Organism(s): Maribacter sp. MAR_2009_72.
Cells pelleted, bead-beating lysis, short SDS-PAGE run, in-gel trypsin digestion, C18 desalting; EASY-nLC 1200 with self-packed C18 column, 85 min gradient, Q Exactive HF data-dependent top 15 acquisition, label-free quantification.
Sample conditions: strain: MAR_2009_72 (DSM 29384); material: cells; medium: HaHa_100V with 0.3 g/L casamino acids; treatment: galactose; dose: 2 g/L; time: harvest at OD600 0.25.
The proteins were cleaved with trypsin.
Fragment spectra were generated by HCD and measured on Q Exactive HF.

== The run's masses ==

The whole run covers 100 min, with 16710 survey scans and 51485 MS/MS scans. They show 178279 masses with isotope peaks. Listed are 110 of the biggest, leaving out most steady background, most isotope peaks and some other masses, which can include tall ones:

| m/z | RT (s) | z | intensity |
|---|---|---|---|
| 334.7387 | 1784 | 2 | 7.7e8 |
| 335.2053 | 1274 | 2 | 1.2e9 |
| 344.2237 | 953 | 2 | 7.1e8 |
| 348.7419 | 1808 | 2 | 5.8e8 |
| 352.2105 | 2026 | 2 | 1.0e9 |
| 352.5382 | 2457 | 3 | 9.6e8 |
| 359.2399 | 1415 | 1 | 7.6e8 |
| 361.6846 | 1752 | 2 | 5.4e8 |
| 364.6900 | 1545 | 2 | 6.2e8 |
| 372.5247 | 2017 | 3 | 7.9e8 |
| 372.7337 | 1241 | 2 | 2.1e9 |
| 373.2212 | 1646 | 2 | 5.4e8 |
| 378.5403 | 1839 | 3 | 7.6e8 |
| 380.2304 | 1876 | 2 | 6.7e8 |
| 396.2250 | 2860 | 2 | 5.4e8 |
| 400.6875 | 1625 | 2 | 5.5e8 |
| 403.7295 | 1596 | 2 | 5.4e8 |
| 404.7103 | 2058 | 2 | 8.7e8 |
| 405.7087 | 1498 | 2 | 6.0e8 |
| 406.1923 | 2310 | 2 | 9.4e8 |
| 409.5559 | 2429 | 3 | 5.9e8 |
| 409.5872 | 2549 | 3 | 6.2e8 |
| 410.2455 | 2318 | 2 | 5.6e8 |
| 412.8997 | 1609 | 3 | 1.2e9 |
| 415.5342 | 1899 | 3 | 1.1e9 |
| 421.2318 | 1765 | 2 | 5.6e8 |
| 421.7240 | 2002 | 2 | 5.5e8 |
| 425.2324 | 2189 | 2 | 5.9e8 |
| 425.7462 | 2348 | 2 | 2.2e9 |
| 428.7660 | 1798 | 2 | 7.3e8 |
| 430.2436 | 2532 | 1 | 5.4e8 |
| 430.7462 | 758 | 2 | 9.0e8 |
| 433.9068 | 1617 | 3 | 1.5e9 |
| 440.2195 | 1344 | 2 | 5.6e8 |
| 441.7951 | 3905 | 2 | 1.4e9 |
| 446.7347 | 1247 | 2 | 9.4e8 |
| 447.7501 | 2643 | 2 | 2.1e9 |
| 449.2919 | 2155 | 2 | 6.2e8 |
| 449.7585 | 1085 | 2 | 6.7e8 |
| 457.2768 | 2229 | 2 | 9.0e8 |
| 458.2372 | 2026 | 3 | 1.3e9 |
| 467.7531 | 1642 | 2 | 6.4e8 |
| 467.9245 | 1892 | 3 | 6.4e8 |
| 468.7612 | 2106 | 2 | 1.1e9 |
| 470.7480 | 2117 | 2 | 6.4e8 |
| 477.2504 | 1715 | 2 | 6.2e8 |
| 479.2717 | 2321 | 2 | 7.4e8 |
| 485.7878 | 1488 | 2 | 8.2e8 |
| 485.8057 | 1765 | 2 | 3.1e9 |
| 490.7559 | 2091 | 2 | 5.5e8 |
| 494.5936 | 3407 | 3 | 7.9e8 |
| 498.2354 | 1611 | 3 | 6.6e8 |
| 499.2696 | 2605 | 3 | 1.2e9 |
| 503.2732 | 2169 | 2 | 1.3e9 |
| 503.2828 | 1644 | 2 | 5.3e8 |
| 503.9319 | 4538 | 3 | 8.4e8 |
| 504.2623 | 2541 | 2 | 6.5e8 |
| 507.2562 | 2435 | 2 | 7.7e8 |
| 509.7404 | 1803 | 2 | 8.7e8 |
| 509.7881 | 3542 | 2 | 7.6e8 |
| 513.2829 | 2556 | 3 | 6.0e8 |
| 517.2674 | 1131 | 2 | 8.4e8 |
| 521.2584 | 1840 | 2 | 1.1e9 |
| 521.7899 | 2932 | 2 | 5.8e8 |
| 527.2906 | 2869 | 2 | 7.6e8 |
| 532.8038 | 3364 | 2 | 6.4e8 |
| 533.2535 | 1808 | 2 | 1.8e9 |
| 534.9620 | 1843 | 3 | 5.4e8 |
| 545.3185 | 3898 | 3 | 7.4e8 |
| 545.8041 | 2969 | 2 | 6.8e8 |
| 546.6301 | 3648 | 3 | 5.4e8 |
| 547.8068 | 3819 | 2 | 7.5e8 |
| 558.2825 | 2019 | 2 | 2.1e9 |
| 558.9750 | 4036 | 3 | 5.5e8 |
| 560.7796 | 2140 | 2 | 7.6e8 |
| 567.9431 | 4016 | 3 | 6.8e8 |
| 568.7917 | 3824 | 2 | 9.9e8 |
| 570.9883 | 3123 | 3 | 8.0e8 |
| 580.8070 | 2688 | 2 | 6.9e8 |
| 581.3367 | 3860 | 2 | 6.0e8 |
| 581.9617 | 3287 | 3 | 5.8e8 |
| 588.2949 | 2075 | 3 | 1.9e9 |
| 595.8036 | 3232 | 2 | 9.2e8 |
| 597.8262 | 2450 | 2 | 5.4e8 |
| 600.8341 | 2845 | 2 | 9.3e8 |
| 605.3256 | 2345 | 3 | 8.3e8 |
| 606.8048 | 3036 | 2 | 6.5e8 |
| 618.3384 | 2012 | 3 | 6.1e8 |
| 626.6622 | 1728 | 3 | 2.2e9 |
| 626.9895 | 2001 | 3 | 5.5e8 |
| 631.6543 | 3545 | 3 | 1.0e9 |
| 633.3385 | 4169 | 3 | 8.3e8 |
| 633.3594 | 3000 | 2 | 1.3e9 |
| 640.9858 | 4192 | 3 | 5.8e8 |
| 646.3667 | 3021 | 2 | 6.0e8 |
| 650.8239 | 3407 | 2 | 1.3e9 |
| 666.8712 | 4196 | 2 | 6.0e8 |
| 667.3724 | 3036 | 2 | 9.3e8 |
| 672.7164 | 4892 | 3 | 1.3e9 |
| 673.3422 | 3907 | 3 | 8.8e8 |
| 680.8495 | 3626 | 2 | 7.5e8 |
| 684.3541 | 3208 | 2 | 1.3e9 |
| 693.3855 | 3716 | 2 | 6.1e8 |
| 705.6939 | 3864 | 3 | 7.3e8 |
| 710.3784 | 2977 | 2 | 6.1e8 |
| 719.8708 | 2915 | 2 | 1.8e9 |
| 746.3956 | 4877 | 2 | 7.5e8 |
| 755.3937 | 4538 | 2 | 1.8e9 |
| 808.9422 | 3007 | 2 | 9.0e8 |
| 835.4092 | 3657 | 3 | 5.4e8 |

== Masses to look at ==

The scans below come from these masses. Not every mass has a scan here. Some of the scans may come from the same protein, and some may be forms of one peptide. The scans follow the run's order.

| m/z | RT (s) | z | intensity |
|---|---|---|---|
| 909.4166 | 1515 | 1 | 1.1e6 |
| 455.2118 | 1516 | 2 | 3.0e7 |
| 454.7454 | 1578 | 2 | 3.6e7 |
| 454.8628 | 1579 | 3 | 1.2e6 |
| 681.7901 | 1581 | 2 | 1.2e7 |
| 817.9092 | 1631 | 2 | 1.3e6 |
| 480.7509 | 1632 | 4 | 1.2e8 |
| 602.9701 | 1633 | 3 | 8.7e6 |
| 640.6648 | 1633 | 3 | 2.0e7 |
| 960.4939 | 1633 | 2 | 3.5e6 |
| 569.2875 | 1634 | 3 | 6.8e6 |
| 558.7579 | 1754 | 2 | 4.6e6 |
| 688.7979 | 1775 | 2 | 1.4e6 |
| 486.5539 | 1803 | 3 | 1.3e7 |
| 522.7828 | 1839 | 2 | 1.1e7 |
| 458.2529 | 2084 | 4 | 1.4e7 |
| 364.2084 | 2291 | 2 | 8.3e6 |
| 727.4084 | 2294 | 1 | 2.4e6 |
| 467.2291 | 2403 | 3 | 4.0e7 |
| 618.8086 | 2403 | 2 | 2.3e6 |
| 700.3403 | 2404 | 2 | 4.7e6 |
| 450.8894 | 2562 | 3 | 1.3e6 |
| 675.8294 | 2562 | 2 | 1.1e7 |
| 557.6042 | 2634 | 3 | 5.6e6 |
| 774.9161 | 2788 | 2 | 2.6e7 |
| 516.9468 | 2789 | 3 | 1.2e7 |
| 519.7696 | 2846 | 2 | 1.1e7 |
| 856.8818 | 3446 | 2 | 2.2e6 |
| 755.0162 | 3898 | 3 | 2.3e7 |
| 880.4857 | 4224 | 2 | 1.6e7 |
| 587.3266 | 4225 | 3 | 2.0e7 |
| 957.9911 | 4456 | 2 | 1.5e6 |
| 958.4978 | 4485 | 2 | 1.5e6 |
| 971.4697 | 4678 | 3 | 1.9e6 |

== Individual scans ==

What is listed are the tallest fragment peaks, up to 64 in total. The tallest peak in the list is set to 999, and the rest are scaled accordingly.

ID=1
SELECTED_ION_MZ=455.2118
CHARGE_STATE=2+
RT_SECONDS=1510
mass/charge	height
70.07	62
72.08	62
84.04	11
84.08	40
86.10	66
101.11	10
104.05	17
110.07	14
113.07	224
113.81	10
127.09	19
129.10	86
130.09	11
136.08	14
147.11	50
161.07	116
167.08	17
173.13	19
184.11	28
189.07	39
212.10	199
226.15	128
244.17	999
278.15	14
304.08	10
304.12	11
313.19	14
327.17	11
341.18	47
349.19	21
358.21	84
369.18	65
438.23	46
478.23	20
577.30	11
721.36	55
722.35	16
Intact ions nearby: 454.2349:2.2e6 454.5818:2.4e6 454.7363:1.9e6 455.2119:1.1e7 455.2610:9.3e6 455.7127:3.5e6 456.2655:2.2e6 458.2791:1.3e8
Putative peptide: GMGSVEAMK (confidence 99%)
Explained peaks: y(1) at 147.11, y(2) at 278.15, y(3) at 349.19, y(4) at 478.23, y(5) at 577.30, y(7) at 721.36, b(2) at 189.07, y(1)-H2O at 129.10, y(1)-NH3 at 130.09, a(2) at 161.07, immonium V at 72.08, immonium E-H2O at 84.04, immonium K-NH3 at 84.08, immonium K at 101.11, immonium M at 104.05

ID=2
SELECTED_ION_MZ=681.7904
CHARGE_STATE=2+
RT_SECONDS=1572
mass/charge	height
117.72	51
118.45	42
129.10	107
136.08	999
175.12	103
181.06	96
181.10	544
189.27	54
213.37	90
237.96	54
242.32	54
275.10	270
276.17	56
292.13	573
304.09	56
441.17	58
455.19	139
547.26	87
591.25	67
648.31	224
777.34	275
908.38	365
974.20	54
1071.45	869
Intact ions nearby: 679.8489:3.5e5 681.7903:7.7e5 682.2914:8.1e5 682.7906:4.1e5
Putative peptide: YQYMETNNSGR (confidence 99%)
Explained peaks: y(1) at 175.12, y(5) at 547.26, y(6) at 648.31, y(7) at 777.34, y(8) at 908.38, y(9) at 1071.45, b(2) at 292.13, b(3) at 455.19, y(10)-H2O(2+) at 591.25, b(2)-NH3 at 275.10, immonium Y at 136.08

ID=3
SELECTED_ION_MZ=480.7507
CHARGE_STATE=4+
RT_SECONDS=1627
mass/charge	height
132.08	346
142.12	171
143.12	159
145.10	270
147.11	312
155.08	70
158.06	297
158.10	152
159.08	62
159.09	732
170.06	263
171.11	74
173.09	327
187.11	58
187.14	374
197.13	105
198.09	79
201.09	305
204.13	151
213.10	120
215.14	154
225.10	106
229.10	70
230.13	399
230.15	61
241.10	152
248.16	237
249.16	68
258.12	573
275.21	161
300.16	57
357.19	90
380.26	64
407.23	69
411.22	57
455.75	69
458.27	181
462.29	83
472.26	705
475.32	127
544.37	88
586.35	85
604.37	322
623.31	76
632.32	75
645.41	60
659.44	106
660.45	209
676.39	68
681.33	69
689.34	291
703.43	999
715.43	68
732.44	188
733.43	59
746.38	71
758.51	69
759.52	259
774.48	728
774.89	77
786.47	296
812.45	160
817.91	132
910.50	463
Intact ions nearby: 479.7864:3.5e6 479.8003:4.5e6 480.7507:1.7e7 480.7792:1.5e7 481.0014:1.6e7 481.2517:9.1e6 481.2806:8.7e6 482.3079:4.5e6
Putative peptide: ITASGINESHPHDVTITK (confidence 99%)
Explained peaks: y(1) at 147.11, y(2) at 248.16, y(4) at 462.29, y(6) at 676.39, y(7)(2+) at 407.23, y(8) at 910.50, y(8)(2+) at 455.75, y(11)(2+) at 632.32, y(12)(2+) at 689.34, y(15)(2+) at 817.91, b(2) at 215.14, y(2)-H2O at 230.15, y(11)-H2O(2+) at 623.31, b(2)-H2O at 197.13, a(2) at 187.14

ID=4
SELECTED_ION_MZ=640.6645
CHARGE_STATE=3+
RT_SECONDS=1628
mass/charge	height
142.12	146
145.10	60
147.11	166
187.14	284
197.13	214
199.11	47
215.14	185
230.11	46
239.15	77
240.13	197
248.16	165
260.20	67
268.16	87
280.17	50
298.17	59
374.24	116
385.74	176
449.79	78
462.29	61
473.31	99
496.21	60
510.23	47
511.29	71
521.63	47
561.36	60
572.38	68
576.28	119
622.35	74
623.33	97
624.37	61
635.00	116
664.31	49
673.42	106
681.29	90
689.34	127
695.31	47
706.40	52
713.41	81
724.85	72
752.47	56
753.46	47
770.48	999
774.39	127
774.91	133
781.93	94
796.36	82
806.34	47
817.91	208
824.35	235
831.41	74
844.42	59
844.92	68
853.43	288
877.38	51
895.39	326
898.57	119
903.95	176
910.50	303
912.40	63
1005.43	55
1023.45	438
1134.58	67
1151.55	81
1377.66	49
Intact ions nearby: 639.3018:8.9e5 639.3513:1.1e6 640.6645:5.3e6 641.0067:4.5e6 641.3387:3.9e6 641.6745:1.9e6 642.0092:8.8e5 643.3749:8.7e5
The same neutral mass as scan 3, in a different charge state and at about the same time. Shared peaks include that scan's b(2), y(1), y(2), y(4), y(8), y(12)(2+) and y(15)(2+).
Putative peptide: ITASGINESHPHDVTITK (confidence 99%)
Explained peaks: y(1) at 147.11, y(2) at 248.16, y(4) at 462.29, y(5) at 561.36, y(8) at 910.50, y(10) at 1134.58, y(12) at 1377.66, y(12)(2+) at 689.34, y(14)(2+) at 774.39, y(15)(2+) at 817.91, y(16)(2+) at 853.43, y(17)(2+) at 903.95, b(2) at 215.14, y(16)-H2O(2+) at 844.42, y(16)-NH3(2+) at 844.92, b(2)-H2O at 197.13, b(3)-H2O at 268.16, a(2) at 187.14

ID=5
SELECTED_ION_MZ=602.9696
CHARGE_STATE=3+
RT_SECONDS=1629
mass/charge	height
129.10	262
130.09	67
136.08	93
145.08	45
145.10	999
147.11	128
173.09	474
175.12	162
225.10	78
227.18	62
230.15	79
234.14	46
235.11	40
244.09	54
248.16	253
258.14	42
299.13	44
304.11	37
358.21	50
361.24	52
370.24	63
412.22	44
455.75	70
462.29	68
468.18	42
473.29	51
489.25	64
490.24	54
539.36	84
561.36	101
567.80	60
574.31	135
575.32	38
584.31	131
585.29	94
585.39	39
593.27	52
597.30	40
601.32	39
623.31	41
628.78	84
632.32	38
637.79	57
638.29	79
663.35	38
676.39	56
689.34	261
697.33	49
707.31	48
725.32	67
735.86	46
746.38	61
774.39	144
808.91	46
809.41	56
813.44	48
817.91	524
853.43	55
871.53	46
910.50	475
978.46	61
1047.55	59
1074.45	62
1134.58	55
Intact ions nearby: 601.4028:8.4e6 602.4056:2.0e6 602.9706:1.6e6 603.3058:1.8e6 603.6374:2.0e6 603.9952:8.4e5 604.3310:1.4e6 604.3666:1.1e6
Against scan 4, the neutral mass is about 113.08 Da lighter. The two peak together, so the shorter may have broken off the longer in the ion source. The peaks in common include scan 4's y(4), y(5), y(8), y(10), y(12)(2+), y(14)(2+), y(15)(2+) and y(16)(2+).
Putative peptide: TASGINESHPHDVTITK (confidence 99%)
Explained peaks: y(1) at 147.11, y(2) at 248.16, y(3) at 361.24, y(4) at 462.29, y(5) at 561.36, y(6) at 676.39, y(7) at 813.44, y(8) at 910.50, y(8)(2+) at 455.75, y(9) at 1047.55, y(10) at 1134.58, y(10)(2+) at 567.80, y(11)(2+) at 632.32, y(12)(2+) at 689.34, y(14)(2+) at 774.39, y(15)(2+) at 817.91, y(16)(2+) at 853.43, b(2) at 173.09, y(1)-H2O at 129.10, y(1)-NH3 at 130.09, y(2)-H2O at 230.15, y(11)-H2O(2+) at 623.31, y(15)-H2O(2+) at 808.91, b(4)-H2O at 299.13, b(5)-H2O at 412.22, a(2) at 145.10, SH internal at 225.10, NE internal at 244.09, SGI internal at 258.14, NESH internal at 468.18, PHDVTI internal at 663.35, y(15)-H2O(2+) 13C at 809.41

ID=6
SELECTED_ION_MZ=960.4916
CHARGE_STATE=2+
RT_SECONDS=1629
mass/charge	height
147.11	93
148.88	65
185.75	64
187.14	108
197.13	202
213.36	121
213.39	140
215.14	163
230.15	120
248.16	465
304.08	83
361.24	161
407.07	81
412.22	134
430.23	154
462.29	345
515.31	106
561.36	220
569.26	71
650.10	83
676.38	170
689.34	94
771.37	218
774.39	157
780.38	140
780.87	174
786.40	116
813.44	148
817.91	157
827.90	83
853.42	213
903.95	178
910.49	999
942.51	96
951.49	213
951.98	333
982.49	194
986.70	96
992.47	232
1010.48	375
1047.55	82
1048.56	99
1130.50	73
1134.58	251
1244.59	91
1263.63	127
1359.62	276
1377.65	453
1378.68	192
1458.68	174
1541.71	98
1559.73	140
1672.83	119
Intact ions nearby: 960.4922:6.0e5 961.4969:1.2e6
Same neutral mass as scan 4, in a different charge state and at about the same time. Recurring here: scan 4's y(8), y(10), y(12), y(12)(2+), y(14)(2+), y(15)(2+), y(16)(2+) and y(17)(2+).
Putative peptide: ITASGINESHPHDVTITK (confidence 99%)
Explained peaks: y(1) at 147.11, y(2) at 248.16, y(3) at 361.24, y(4) at 462.29, y(5) at 561.36, y(6) at 676.38, y(7) at 813.44, y(8) at 910.49, y(9) at 1047.55, y(10) at 1134.58, y(11) at 1263.63, y(12) at 1377.65, y(12)(2+) at 689.34, y(14)(2+) at 774.39, y(15)(2+) at 817.91, y(16)(2+) at 853.42, y(17)(2+) at 903.95, b(2) at 215.14, b(5) at 430.23, b(8) at 786.40, b(10) at 1010.48, b(12) at 1244.59, b(13) at 1359.62, b(14) at 1458.68, b(15) at 1559.73, b(15)(2+) at 780.38, b(16) at 1672.83, y(2)-H2O at 230.15, b(2)-H2O at 197.13, b(5)-H2O at 412.22, b(10)-H2O at 992.47, b(15)-H2O at 1541.71, b(15)-H2O(2+) at 771.37, b(16)-H2O(2+) at 827.90, a(2) at 187.14, a(10) at 982.49, precursor-H2O(2+) at 951.49, precursor-NH3(2+) at 951.98, y(9) 13C at 1048.56

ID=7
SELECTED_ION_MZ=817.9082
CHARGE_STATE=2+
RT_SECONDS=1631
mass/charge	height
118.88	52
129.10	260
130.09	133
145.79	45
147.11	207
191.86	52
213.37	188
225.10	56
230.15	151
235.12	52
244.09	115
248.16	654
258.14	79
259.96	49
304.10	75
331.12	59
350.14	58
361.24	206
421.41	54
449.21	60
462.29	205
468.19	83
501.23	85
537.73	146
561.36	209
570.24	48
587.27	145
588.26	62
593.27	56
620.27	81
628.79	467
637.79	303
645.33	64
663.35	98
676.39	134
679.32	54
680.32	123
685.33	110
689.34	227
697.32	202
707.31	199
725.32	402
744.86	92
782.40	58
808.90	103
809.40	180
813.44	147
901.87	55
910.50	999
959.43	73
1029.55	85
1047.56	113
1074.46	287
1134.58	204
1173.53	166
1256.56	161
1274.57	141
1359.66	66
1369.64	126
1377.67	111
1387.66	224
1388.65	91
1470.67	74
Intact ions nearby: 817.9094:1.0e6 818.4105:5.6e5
Against scan 5, the neutral mass is about 172.09 Da lighter. The two peak together, so the shorter may have broken off the longer in the ion source. The peaks in common include scan 5's y(4), y(5), y(6), y(7), y(8), y(9), y(10) and y(12)(2+).
Putative peptide: SGINESHPHDVTITK (confidence 99%)
Explained peaks: y(1) at 147.11, y(2) at 248.16, y(3) at 361.24, y(4) at 462.29, y(5) at 561.36, y(6) at 676.39, y(7) at 813.44, y(8) at 910.50, y(9) at 1047.56, y(10) at 1134.58, y(12) at 1377.67, y(12)(2+) at 689.34, b(3) at 258.14, b(5) at 501.23, b(6) at 588.26, b(7) at 725.32, b(9) at 959.43, b(10) at 1074.46, b(10)(2+) at 537.73, b(11) at 1173.53, b(11)(2+) at 587.27, b(12) at 1274.57, b(12)(2+) at 637.79, b(13) at 1387.66, b(14)(2+) at 744.86, y(1)-H2O at 129.10, y(1)-NH3 at 130.09, y(9)-H2O at 1029.55, y(12)-H2O at 1359.66, b(6)-H2O at 570.24, b(7)-H2O at 707.31, b(12)-H2O at 1256.56, b(12)-H2O(2+) at 628.79, b(13)-H2O at 1369.64, b(13)-H2O(2+) at 685.33, a(3) at 230.15, a(7) at 697.32, precursor-H2O(2+) at 808.90, precursor-NH3(2+) at 809.40, SH internal at 225.10, HP internal at 235.12, NE internal at 244.09, NES internal at 331.12, PHD internal at 350.14, PHDV internal at 449.21, NESH internal at 468.19, PHDVTI internal at 663.35

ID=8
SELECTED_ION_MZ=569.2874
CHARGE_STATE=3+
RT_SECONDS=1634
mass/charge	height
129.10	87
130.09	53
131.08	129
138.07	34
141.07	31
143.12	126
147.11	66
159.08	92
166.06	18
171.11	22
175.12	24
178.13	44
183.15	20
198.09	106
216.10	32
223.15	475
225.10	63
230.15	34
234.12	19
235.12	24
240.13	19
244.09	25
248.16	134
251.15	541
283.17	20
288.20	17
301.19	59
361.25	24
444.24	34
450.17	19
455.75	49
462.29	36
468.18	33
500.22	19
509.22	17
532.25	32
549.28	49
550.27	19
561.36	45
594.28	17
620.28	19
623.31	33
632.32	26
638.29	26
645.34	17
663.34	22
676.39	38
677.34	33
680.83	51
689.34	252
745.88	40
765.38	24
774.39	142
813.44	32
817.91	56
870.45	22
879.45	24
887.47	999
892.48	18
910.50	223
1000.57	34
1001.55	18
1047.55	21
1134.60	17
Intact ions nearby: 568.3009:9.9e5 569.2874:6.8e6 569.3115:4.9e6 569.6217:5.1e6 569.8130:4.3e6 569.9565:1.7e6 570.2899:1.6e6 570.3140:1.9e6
Compared with scan 7, the neutral mass is about 71.04 Da heavier. Shared peaks include scan 7's y(3), y(4), y(5), y(6), y(7), y(8), y(9) and y(12)(2+).
Putative peptide: ASGINESHPHDVTITK (confidence 99%)
Explained peaks: y(1) at 147.11, y(2) at 248.16, y(3) at 361.25, y(4) at 462.29, y(5) at 561.36, y(6) at 676.39, y(7) at 813.44, y(8) at 910.50, y(8)(2+) at 455.75, y(9) at 1047.55, y(11)(2+) at 632.32, y(12)(2+) at 689.34, y(13)(2+) at 745.88, y(14)(2+) at 774.39, y(15)(2+) at 817.91, b(2) at 159.08, b(3) at 216.10, y(1)-H2O at 129.10, y(1)-NH3 at 130.09, y(2)-H2O at 230.15, y(8)-H2O at 892.48, y(11)-H2O(2+) at 623.31, y(12)-NH3(2+) at 680.83, y(14)-H2O(2+) at 765.38, b(2)-H2O at 141.07, b(3)-H2O at 198.09, a(2) at 131.08, NESH internal at 468.18, PHDVTI internal at 663.34

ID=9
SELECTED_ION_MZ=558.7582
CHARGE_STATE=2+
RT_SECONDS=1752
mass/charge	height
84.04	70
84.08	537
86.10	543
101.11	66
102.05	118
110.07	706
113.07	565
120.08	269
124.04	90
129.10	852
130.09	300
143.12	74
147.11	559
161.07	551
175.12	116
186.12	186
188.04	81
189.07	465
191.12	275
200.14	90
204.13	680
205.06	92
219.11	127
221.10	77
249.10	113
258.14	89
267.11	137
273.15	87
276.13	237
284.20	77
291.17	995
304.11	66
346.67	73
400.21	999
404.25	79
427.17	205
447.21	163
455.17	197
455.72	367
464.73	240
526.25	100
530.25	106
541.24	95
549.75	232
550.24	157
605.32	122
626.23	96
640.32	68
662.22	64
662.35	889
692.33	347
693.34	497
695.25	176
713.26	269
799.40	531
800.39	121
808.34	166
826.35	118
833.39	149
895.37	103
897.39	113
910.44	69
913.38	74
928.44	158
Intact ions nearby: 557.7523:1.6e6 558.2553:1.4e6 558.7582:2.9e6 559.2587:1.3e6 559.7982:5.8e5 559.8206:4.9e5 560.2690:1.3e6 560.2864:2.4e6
Putative peptide: GMEHGNSISGK (confidence 99%)
Explained peaks: y(1) at 147.11, y(2) at 204.13, y(3) at 291.17, y(4) at 404.25, y(6) at 605.32, y(7) at 662.35, y(8) at 799.40, y(8)(2+) at 400.21, y(9)(2+) at 464.73, y(10)(2+) at 530.25, b(2) at 189.07, b(4) at 455.17, b(6) at 626.23, b(7) at 713.26, b(8) at 826.35, b(9) at 913.38, y(1)-H2O at 129.10, y(1)-NH3 at 130.09, y(2)-H2O at 186.12, y(3)-H2O at 273.15, y(9)-H2O at 910.44, y(9)-H2O(2+) at 455.72, b(8)-H2O at 808.34, b(9)-H2O at 895.37, a(2) at 161.07, a(4) at 427.17, precursor-H2O(2+) at 549.75, precursor-NH3(2+) at 550.24, EH-H2O internal at 249.10, ISG internal at 258.14, EH internal at 267.11, immonium E-H2O at 84.04, immonium K-NH3 at 84.08, immonium L/I at 86.10, immonium K at 101.11, immonium E at 102.05, immonium H at 110.07

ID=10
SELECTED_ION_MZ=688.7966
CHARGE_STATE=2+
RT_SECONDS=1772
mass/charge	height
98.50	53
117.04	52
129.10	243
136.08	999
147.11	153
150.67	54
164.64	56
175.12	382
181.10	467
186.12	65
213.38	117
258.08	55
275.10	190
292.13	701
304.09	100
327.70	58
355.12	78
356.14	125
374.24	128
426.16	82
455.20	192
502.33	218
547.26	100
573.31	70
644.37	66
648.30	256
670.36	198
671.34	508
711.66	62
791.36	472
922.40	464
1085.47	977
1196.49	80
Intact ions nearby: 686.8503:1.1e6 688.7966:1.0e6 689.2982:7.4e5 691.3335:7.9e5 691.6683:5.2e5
Relative to scan 2, the neutral mass is about 14.01 Da heavier. Shared peaks include that scan's b(2), y(1), y(5) and y(6). Shifted by that mass: that scan's y(7) to 791.36, y(8) to 922.40, y(9) to 1085.47.
Putative peptide: YQYME(me)TNNSGR (confidence 90%)
Explained peaks: y(1) at 175.12, y(5) at 547.26, y(6) at 648.30, y(7) at 791.36, y(8) at 922.40, y(9) at 1085.47, b(2) at 292.13, y(10)-NH3 at 1196.49, b(2)-NH3 at 275.10, immonium Y at 136.08

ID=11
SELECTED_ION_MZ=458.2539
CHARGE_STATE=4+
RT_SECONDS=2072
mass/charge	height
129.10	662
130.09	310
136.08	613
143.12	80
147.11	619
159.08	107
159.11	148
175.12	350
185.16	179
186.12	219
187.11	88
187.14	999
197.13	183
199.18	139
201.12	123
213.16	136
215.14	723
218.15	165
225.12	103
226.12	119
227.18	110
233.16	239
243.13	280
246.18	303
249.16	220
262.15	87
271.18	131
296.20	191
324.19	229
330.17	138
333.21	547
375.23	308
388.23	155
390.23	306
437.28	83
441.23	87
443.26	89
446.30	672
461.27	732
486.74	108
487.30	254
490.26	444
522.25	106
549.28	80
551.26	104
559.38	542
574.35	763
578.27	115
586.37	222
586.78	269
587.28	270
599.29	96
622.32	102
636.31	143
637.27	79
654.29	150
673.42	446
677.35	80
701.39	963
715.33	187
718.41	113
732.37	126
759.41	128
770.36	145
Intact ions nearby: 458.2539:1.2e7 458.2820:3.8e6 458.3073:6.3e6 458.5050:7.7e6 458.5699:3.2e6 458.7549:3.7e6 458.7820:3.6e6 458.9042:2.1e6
Putative peptide: TGNKDAQKEEAVLLSVK (confidence 99%)
Explained peaks: y(1) at 147.11, y(2) at 246.18, y(3) at 333.21, y(4) at 446.30, y(5) at 559.38, b(2) at 159.08, b(6) at 587.28, b(7) at 715.33, b(9)(2+) at 486.74, b(10)(2+) at 551.26, b(11)(2+) at 586.78, y(1)-H2O at 129.10, y(1)-NH3 at 130.09, y(4)-NH3(2+) at 215.14, b(11)-NH3(2+) at 578.27

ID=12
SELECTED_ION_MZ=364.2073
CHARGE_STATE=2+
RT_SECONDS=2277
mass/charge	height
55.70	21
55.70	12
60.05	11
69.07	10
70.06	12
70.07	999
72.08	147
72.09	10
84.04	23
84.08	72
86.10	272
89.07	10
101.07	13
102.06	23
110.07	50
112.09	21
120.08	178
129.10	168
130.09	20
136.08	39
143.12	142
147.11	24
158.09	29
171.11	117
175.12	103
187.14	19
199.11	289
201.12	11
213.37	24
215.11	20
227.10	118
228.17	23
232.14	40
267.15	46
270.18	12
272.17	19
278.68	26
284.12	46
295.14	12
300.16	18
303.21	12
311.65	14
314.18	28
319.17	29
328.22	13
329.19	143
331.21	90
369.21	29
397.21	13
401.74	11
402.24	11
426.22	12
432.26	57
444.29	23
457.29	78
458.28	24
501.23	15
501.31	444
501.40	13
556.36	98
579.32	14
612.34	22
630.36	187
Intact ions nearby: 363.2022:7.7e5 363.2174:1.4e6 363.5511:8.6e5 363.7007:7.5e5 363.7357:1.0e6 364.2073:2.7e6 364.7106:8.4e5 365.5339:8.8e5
Putative peptide: PEGIVGR (confidence 99%)
Explained peaks: y(1) at 175.12, y(2) at 232.14, y(3) at 331.21, y(4) at 444.29, y(5) at 501.31, y(6) at 630.36, b(2) at 227.10, b(3) at 284.12, b(4) at 397.21, y(1)-NH3 at 158.09, y(2)-NH3 at 215.11, y(3)-NH3 at 314.18, y(6)-H2O at 612.34, a(2) at 199.11, a(4) at 369.21, GI-CO internal at 143.12, GI internal at 171.11, GIV internal at 270.18, EGI internal at 300.16, immonium P at 70.07, immonium V at 72.08, immonium E-H2O at 84.04, immonium L/I at 86.10, immonium E at 102.06, immonium R-NH3 at 112.09

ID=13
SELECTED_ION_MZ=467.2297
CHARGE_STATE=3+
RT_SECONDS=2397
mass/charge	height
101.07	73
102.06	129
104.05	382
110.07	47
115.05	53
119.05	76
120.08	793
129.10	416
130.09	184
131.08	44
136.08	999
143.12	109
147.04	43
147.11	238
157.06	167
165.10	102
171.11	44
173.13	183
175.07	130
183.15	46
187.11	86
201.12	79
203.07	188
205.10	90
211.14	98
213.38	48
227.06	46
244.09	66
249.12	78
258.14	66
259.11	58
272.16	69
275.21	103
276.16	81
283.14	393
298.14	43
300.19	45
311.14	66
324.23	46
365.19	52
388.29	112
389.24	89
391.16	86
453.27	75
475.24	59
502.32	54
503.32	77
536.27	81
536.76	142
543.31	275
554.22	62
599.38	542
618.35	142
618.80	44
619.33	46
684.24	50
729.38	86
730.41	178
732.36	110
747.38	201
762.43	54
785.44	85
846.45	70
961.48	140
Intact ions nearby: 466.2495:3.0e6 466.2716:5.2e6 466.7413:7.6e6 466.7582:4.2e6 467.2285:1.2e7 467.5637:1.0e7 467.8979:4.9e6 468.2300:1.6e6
Putative peptide: YFQDVEDDIKK (confidence 99%)
Explained peaks: y(1) at 147.11, y(2) at 275.21, y(3) at 388.29, y(4) at 503.32, y(5) at 618.35, y(6) at 747.38, y(7) at 846.45, y(8) at 961.48, y(10)(2+) at 618.80, b(2) at 311.14, b(4) at 554.22, y(1)-H2O at 129.10, y(1)-NH3 at 130.09, y(6)-H2O at 729.38, y(6)-H2O(2+) at 365.19, y(9)-H2O(2+) at 536.27, y(9)-NH3(2+) at 536.76, a(2) at 283.14, QD internal at 244.09, FQD internal at 391.16, immonium Q at 101.07, immonium E at 102.06, immonium F at 120.08, immonium Y at 136.08

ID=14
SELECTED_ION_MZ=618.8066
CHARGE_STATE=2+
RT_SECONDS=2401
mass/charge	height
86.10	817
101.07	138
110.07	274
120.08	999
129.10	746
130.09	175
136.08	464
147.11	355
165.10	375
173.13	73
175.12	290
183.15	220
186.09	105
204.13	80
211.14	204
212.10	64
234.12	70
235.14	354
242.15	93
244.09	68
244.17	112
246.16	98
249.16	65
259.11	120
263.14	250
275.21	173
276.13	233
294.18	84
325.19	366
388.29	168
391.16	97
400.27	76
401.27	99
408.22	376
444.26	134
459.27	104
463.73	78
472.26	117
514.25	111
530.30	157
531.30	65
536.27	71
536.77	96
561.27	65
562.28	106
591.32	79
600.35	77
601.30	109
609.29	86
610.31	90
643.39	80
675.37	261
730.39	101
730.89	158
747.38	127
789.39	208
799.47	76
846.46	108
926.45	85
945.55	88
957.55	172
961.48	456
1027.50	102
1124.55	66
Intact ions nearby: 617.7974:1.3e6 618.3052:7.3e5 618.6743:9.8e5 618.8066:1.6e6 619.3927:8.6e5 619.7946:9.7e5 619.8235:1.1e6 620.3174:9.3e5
Relative to scan 13, the neutral mass is about 163.07 Da lighter. The two peak together, so the shorter may have broken off the longer in the ion source. Recurring here: that scan's y(1), y(2), y(3), y(6), y(7) and y(8). Shifted by that mass: that scan's b(4) to 391.16 (b(3) here).
Putative peptide: FQDVEDDIKK (confidence 99%)
Explained peaks: y(1) at 147.11, y(2) at 275.21, y(3) at 388.29, y(6) at 747.38, y(7) at 846.46, y(8) at 961.48, b(2) at 276.13, b(3) at 391.16, y(1)-H2O at 129.10, y(1)-NH3 at 130.09, y(9)-H2O(2+) at 536.27, y(9)-NH3(2+) at 536.77, b(2)-NH3 at 259.11, immonium L/I at 86.10, immonium Q at 101.07, immonium F at 120.08

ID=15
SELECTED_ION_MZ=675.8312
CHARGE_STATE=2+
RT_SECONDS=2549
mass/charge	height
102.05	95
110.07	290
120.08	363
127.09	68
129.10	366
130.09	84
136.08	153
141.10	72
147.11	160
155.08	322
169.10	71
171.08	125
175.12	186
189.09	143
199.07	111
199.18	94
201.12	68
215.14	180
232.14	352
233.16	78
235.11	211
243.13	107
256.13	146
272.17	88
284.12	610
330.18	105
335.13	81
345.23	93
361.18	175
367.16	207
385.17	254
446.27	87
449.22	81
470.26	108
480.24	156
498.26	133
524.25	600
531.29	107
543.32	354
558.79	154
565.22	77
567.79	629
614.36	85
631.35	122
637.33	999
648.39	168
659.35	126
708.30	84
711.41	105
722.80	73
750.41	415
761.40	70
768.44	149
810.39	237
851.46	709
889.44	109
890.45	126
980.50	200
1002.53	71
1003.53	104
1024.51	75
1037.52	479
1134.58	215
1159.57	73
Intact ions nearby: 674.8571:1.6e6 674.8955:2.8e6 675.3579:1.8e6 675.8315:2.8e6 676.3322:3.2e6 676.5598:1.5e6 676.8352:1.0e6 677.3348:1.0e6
Putative peptide: ESPGETIIYEGR (confidence 99%)
Explained peaks: y(1) at 175.12, y(2) at 232.14, y(3) at 361.18, y(4) at 524.25, y(5) at 637.33, y(6) at 750.41, y(7) at 851.46, y(8) at 980.50, y(9) at 1037.52, y(10) at 1134.58, y(10)(2+) at 567.79, y(10)-H2O(2+) at 558.79, b(2)-H2O at 199.07, a(1) at 102.05, a(2) at 189.09, PG-CO internal at 127.09, PG internal at 155.08, TI internal at 215.14, PGE internal at 284.12, PGET internal at 385.17, PGETI internal at 498.26, immonium Y at 136.08

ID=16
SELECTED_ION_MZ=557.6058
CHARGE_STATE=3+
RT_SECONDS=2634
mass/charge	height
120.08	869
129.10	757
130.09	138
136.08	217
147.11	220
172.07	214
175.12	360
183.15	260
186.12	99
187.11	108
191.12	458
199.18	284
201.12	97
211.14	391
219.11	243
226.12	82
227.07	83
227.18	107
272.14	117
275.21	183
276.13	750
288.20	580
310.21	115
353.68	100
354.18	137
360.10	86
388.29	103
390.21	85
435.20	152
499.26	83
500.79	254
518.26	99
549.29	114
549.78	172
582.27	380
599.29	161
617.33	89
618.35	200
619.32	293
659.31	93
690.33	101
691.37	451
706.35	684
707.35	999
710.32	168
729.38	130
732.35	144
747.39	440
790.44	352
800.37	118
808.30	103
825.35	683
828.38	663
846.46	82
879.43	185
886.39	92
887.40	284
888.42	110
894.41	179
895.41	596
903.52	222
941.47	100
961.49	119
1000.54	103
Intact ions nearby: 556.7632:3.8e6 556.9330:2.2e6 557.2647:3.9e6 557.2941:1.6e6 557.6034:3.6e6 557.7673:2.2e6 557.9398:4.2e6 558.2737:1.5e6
Against scan 13, this peptide measures about 271.13 Da heavier. Recurring here: scan 13's y(1), y(2), y(3), y(5), y(6), y(7) and y(8). Moved by the same mass: that scan's b(2) to 582.27 (b(4) here), b(4) to 825.35 (b(6) here).
Putative peptide: DRYFQDVEDDIKK (confidence 99%)
Explained peaks: y(1) at 147.11, y(2) at 275.21, y(3) at 388.29, y(5) at 618.35, y(6) at 747.39, y(7) at 846.46, y(8) at 961.49, b(2) at 272.14, b(3) at 435.20, b(4) at 582.27, b(5) at 710.32, b(6) at 825.35, y(1)-H2O at 129.10, y(1)-NH3 at 130.09, y(6)-H2O at 729.38, EDD internal at 360.10, immonium F at 120.08, immonium Y at 136.08

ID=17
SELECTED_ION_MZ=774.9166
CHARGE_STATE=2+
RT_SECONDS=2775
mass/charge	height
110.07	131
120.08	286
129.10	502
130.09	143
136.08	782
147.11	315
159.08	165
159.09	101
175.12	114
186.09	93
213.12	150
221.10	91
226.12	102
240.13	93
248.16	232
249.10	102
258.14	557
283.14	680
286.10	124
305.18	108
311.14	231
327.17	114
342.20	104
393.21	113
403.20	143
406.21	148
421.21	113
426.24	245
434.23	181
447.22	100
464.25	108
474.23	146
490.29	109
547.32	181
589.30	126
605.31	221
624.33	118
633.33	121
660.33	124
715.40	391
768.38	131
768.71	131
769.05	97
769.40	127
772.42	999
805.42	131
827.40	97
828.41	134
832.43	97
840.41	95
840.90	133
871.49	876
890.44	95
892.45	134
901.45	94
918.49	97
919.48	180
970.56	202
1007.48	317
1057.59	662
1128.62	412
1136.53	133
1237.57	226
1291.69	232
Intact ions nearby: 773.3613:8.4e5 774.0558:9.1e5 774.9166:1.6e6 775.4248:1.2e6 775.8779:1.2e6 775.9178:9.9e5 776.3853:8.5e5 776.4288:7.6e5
Putative peptide: TGVYASVVGPQLETK (confidence 99%)
Explained peaks: y(1) at 147.11, y(2) at 248.16, y(4) at 490.29, y(6) at 715.40, y(7) at 772.42, y(8) at 871.49, y(9) at 970.56, y(10) at 1057.59, y(11) at 1128.62, y(12) at 1291.69, b(2) at 159.08, b(3) at 258.14, b(4) at 421.21, y(1)-H2O at 129.10, y(1)-NH3 at 130.09, b(3)-H2O at 240.13, b(4)-H2O at 403.20, b(5)-H2O at 474.23, b(7)-H2O at 660.33, a(4) at 393.21, PQ internal at 226.12, immonium Y at 136.08

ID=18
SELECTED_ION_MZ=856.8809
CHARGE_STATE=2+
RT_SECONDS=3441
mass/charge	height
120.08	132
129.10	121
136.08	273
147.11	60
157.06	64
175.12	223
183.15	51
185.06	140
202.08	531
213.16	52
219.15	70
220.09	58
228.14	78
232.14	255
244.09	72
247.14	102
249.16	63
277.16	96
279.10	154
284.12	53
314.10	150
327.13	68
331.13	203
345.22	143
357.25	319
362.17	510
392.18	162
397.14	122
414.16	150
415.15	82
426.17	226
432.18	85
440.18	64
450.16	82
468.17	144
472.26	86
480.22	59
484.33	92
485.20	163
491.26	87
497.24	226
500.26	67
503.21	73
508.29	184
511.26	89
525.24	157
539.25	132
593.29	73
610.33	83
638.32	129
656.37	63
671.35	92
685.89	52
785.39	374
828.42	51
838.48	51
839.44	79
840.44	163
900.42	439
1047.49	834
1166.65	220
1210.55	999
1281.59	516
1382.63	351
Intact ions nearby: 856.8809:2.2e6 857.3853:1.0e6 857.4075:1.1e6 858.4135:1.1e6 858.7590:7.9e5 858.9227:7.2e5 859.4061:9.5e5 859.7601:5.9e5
Putative peptide: SNETAYFDNYYLGR (confidence 99%)
Explained peaks: y(1) at 175.12, y(2) at 232.14, y(3) at 345.22, y(4) at 508.29, y(5) at 671.35, y(6) at 785.39, y(7) at 900.42, y(8) at 1047.49, y(9) at 1210.55, y(10) at 1281.59, y(11) at 1382.63, b(2) at 202.08, b(3) at 331.13, b(4) at 432.18, b(5) at 503.21, y(4)-NH3 at 491.26, b(2)-NH3 at 185.06, b(3)-NH3 at 314.10, b(4)-H2O at 414.16, b(4)-NH3 at 415.15, b(5)-H2O at 485.20, NE internal at 244.09, YL-CO internal at 249.16, YL internal at 277.16, YFD internal at 426.17, YYLG internal at 497.24, immonium F at 120.08, immonium Y at 136.08

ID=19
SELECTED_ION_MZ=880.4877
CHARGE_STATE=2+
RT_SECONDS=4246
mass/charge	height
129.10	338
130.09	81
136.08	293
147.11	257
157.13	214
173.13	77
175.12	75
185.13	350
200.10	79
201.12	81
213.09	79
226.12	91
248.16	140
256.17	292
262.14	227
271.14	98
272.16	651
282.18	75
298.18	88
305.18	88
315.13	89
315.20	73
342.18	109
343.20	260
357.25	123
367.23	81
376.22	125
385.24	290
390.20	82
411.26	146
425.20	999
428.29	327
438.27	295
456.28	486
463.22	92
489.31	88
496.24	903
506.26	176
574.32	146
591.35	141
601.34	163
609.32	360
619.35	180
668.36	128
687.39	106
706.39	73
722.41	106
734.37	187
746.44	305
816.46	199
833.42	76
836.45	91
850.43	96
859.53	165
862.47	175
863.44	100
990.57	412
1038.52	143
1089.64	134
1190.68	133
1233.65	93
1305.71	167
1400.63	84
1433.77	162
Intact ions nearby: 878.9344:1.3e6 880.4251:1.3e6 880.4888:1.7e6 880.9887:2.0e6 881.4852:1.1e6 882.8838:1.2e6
Putative peptide: AIAAGADTVMLGSLLAGTK (confidence 99%)
Explained peaks: y(1) at 147.11, y(2) at 248.16, y(3) at 305.18, y(4) at 376.22, y(5) at 489.31, y(8) at 746.44, y(9) at 859.53, y(10) at 990.57, y(11) at 1089.64, y(12) at 1190.68, y(13) at 1305.71, y(15) at 1433.77, b(2) at 185.13, b(3) at 256.17, y(1)-H2O at 129.10, y(1)-NH3 at 130.09, y(18)-NH3(2+) at 836.45, a(2) at 157.13, AAG internal at 200.10, AAGA internal at 271.14, AGAD internal at 315.13, LAGT internal at 343.20, SLLA internal at 385.24

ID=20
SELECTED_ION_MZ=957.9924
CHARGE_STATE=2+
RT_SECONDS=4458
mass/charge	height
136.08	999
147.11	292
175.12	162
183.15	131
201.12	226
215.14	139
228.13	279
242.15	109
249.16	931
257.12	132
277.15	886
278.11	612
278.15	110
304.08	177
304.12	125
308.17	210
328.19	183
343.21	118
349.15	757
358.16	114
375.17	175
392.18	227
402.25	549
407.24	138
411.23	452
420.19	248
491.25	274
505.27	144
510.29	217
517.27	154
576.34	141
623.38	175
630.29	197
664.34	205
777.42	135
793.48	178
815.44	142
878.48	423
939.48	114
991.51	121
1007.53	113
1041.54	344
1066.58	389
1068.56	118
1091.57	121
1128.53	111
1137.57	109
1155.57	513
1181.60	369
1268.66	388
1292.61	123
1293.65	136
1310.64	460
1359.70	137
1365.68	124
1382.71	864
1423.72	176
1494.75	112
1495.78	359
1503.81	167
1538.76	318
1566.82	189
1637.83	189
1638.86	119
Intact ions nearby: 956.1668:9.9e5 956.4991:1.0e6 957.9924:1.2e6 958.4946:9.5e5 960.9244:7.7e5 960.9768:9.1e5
Putative peptide: YNAAINLNYTLFDGLGR (confidence 99%)
Explained peaks: y(1) at 175.12, y(4) at 402.25, y(5) at 517.27, y(6) at 664.34, y(7) at 777.42, y(8) at 878.48, y(9) at 1041.54, y(10) at 1155.57, y(11) at 1268.66, y(12) at 1382.71, y(13) at 1495.78, y(14) at 1566.82, y(15) at 1637.83, b(2) at 278.11, b(3) at 349.15, b(4) at 420.19, y(10)-H2O at 1137.57, y(12)-NH3 at 1365.68, b(6)-NH3 at 630.29, TL internal at 215.14, IN internal at 228.13, NAA internal at 257.12, immonium Y at 136.08
Likely interfering peptide: YLVDLEDGSEGLLVTYK (2+), giving y(1) at 147.11, b(2) at 277.15, y(3) at 411.23, b(4) at 491.25, y(4) at 510.29, y(5) at 623.38, y(7) at 793.48, y(10) at 1066.58, y(11) at 1181.60, y(12) at 1310.64, y(13) at 1423.72, y(14) at 1538.76

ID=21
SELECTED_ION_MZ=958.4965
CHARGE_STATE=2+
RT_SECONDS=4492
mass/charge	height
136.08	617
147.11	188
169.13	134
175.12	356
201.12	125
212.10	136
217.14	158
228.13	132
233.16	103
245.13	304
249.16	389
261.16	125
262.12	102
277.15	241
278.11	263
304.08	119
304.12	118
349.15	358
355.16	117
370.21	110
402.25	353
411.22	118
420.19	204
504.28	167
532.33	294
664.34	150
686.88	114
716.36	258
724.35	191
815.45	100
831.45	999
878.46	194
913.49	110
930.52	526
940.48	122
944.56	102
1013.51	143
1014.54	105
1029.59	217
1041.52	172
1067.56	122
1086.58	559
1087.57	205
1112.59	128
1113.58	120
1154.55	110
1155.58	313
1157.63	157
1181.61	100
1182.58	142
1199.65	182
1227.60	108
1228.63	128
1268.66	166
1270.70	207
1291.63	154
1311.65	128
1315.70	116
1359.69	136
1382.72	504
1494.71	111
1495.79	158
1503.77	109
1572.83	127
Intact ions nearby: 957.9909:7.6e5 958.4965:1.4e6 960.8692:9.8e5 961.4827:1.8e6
Putative peptide: YNAAINLNYTLFDGLGR isolated at M+1 (confidence 99%)
Explained peaks: y(1) at 175.12, y(4) at 402.25, y(6) at 664.34, y(8) at 878.46, y(9) at 1041.52, y(10) at 1155.58, y(11) at 1268.66, y(12) at 1382.72, y(13) at 1495.79, b(2) at 278.11, b(3) at 349.15, b(4) at 420.19, GLG internal at 228.13, NAAI internal at 370.21, immonium Y at 136.08

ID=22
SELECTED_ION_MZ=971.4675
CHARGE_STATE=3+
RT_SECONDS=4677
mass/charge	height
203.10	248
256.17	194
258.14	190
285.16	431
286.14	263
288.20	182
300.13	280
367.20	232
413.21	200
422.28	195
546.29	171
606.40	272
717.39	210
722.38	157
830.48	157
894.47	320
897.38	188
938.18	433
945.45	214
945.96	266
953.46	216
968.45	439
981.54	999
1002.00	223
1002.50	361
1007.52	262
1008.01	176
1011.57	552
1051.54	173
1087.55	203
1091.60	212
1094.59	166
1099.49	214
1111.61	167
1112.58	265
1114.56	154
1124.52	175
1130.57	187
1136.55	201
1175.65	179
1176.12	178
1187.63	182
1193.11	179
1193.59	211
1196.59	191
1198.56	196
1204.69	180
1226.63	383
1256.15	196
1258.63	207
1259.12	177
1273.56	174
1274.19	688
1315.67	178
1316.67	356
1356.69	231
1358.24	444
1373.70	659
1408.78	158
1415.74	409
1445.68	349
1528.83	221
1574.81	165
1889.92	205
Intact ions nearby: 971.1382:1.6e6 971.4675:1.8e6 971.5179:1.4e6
Putative peptide: TTTESM(ox)AAVLGGSDTVFNMPYDAIFKK isolated at M+2 (confidence 90%)
Explained peaks: y(3) at 422.28, y(5) at 606.40, y(8) at 981.54, y(9) at 1112.58, y(10) at 1226.63, y(11) at 1373.70, y(17) at 1889.92, y(17)(2+) at 945.45, y(18)(2+) at 1002.00, y(19)(2+) at 1051.54, b(2) at 203.10, y(9)-H2O at 1094.59, y(11)-NH3 at 1356.69, b(3)-H2O at 286.14, y(18)(2+) 13C at 1002.50

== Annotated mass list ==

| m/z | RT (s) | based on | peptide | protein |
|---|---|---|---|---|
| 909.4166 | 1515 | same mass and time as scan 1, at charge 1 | GMGSVEAMK | guaB |
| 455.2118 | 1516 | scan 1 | GMGSVEAMK | guaB |
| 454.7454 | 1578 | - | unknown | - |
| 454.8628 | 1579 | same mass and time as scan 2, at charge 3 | YQYMETNNSGR | - |
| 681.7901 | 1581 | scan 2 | YQYMETNNSGR | - |
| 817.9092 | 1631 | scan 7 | SGINESHPHDVTITK | guaB |
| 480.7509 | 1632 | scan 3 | ITASGINESHPHDVTITK | guaB |
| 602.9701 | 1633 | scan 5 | TASGINESHPHDVTITK | guaB |
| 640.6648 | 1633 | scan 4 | ITASGINESHPHDVTITK | guaB |
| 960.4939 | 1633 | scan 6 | ITASGINESHPHDVTITK | guaB |
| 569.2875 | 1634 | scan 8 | ASGINESHPHDVTITK | guaB |
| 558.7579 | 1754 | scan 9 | GMEHGNSISGK | - |
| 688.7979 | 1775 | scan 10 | YQYME(me)TNNSGR | - |
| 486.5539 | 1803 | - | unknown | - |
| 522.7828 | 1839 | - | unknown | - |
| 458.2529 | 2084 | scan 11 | TGNKDAQKEEAVLLSVK | - |
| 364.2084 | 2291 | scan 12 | PEGIVGR | guaB |
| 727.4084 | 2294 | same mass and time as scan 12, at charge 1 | PEGIVGR | guaB |
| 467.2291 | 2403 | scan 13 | YFQDVEDDIKK | guaB |
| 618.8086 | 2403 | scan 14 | FQDVEDDIKK | guaB |
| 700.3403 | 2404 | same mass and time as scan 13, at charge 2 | YFQDVEDDIKK | guaB |
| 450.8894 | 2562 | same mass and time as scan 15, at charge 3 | ESPGETIIYEGR | guaB |
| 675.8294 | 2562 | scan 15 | ESPGETIIYEGR | guaB |
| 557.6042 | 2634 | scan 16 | DRYFQDVEDDIKK | guaB |
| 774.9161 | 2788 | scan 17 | TGVYASVVGPQLETK | - |
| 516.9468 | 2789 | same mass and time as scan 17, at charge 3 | TGVYASVVGPQLETK | - |
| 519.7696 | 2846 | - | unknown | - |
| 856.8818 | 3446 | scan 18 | SNETAYFDNYYLGR | - |
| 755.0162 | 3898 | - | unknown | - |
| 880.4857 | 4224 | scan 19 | AIAAGADTVMLGSLLAGTK | guaB |
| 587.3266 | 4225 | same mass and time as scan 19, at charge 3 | AIAAGADTVMLGSLLAGTK | guaB |
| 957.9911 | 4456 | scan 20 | YNAAINLNYTLFDGLGR | - |
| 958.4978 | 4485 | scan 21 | YNAAINLNYTLFDGLGR isolated at M+1 | - |
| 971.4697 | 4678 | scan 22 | TTTESM(ox)AAVLGGSDTVFNMPYDAIFKK isolated at M+2 | - |

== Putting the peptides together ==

- Scans 1, 3, 4, 5, 6, 7, 8, 12, 13, 14, 15, 16 and 19: 11 peptides of Inosine-5'-monophosphate dehydrogenase (guaB, A0ABY0ULX7, Maribacter dokdonensis). These scans cover residues 353-383, 390-398, 403-415, 418-424 and 466-483 of its 490 residues.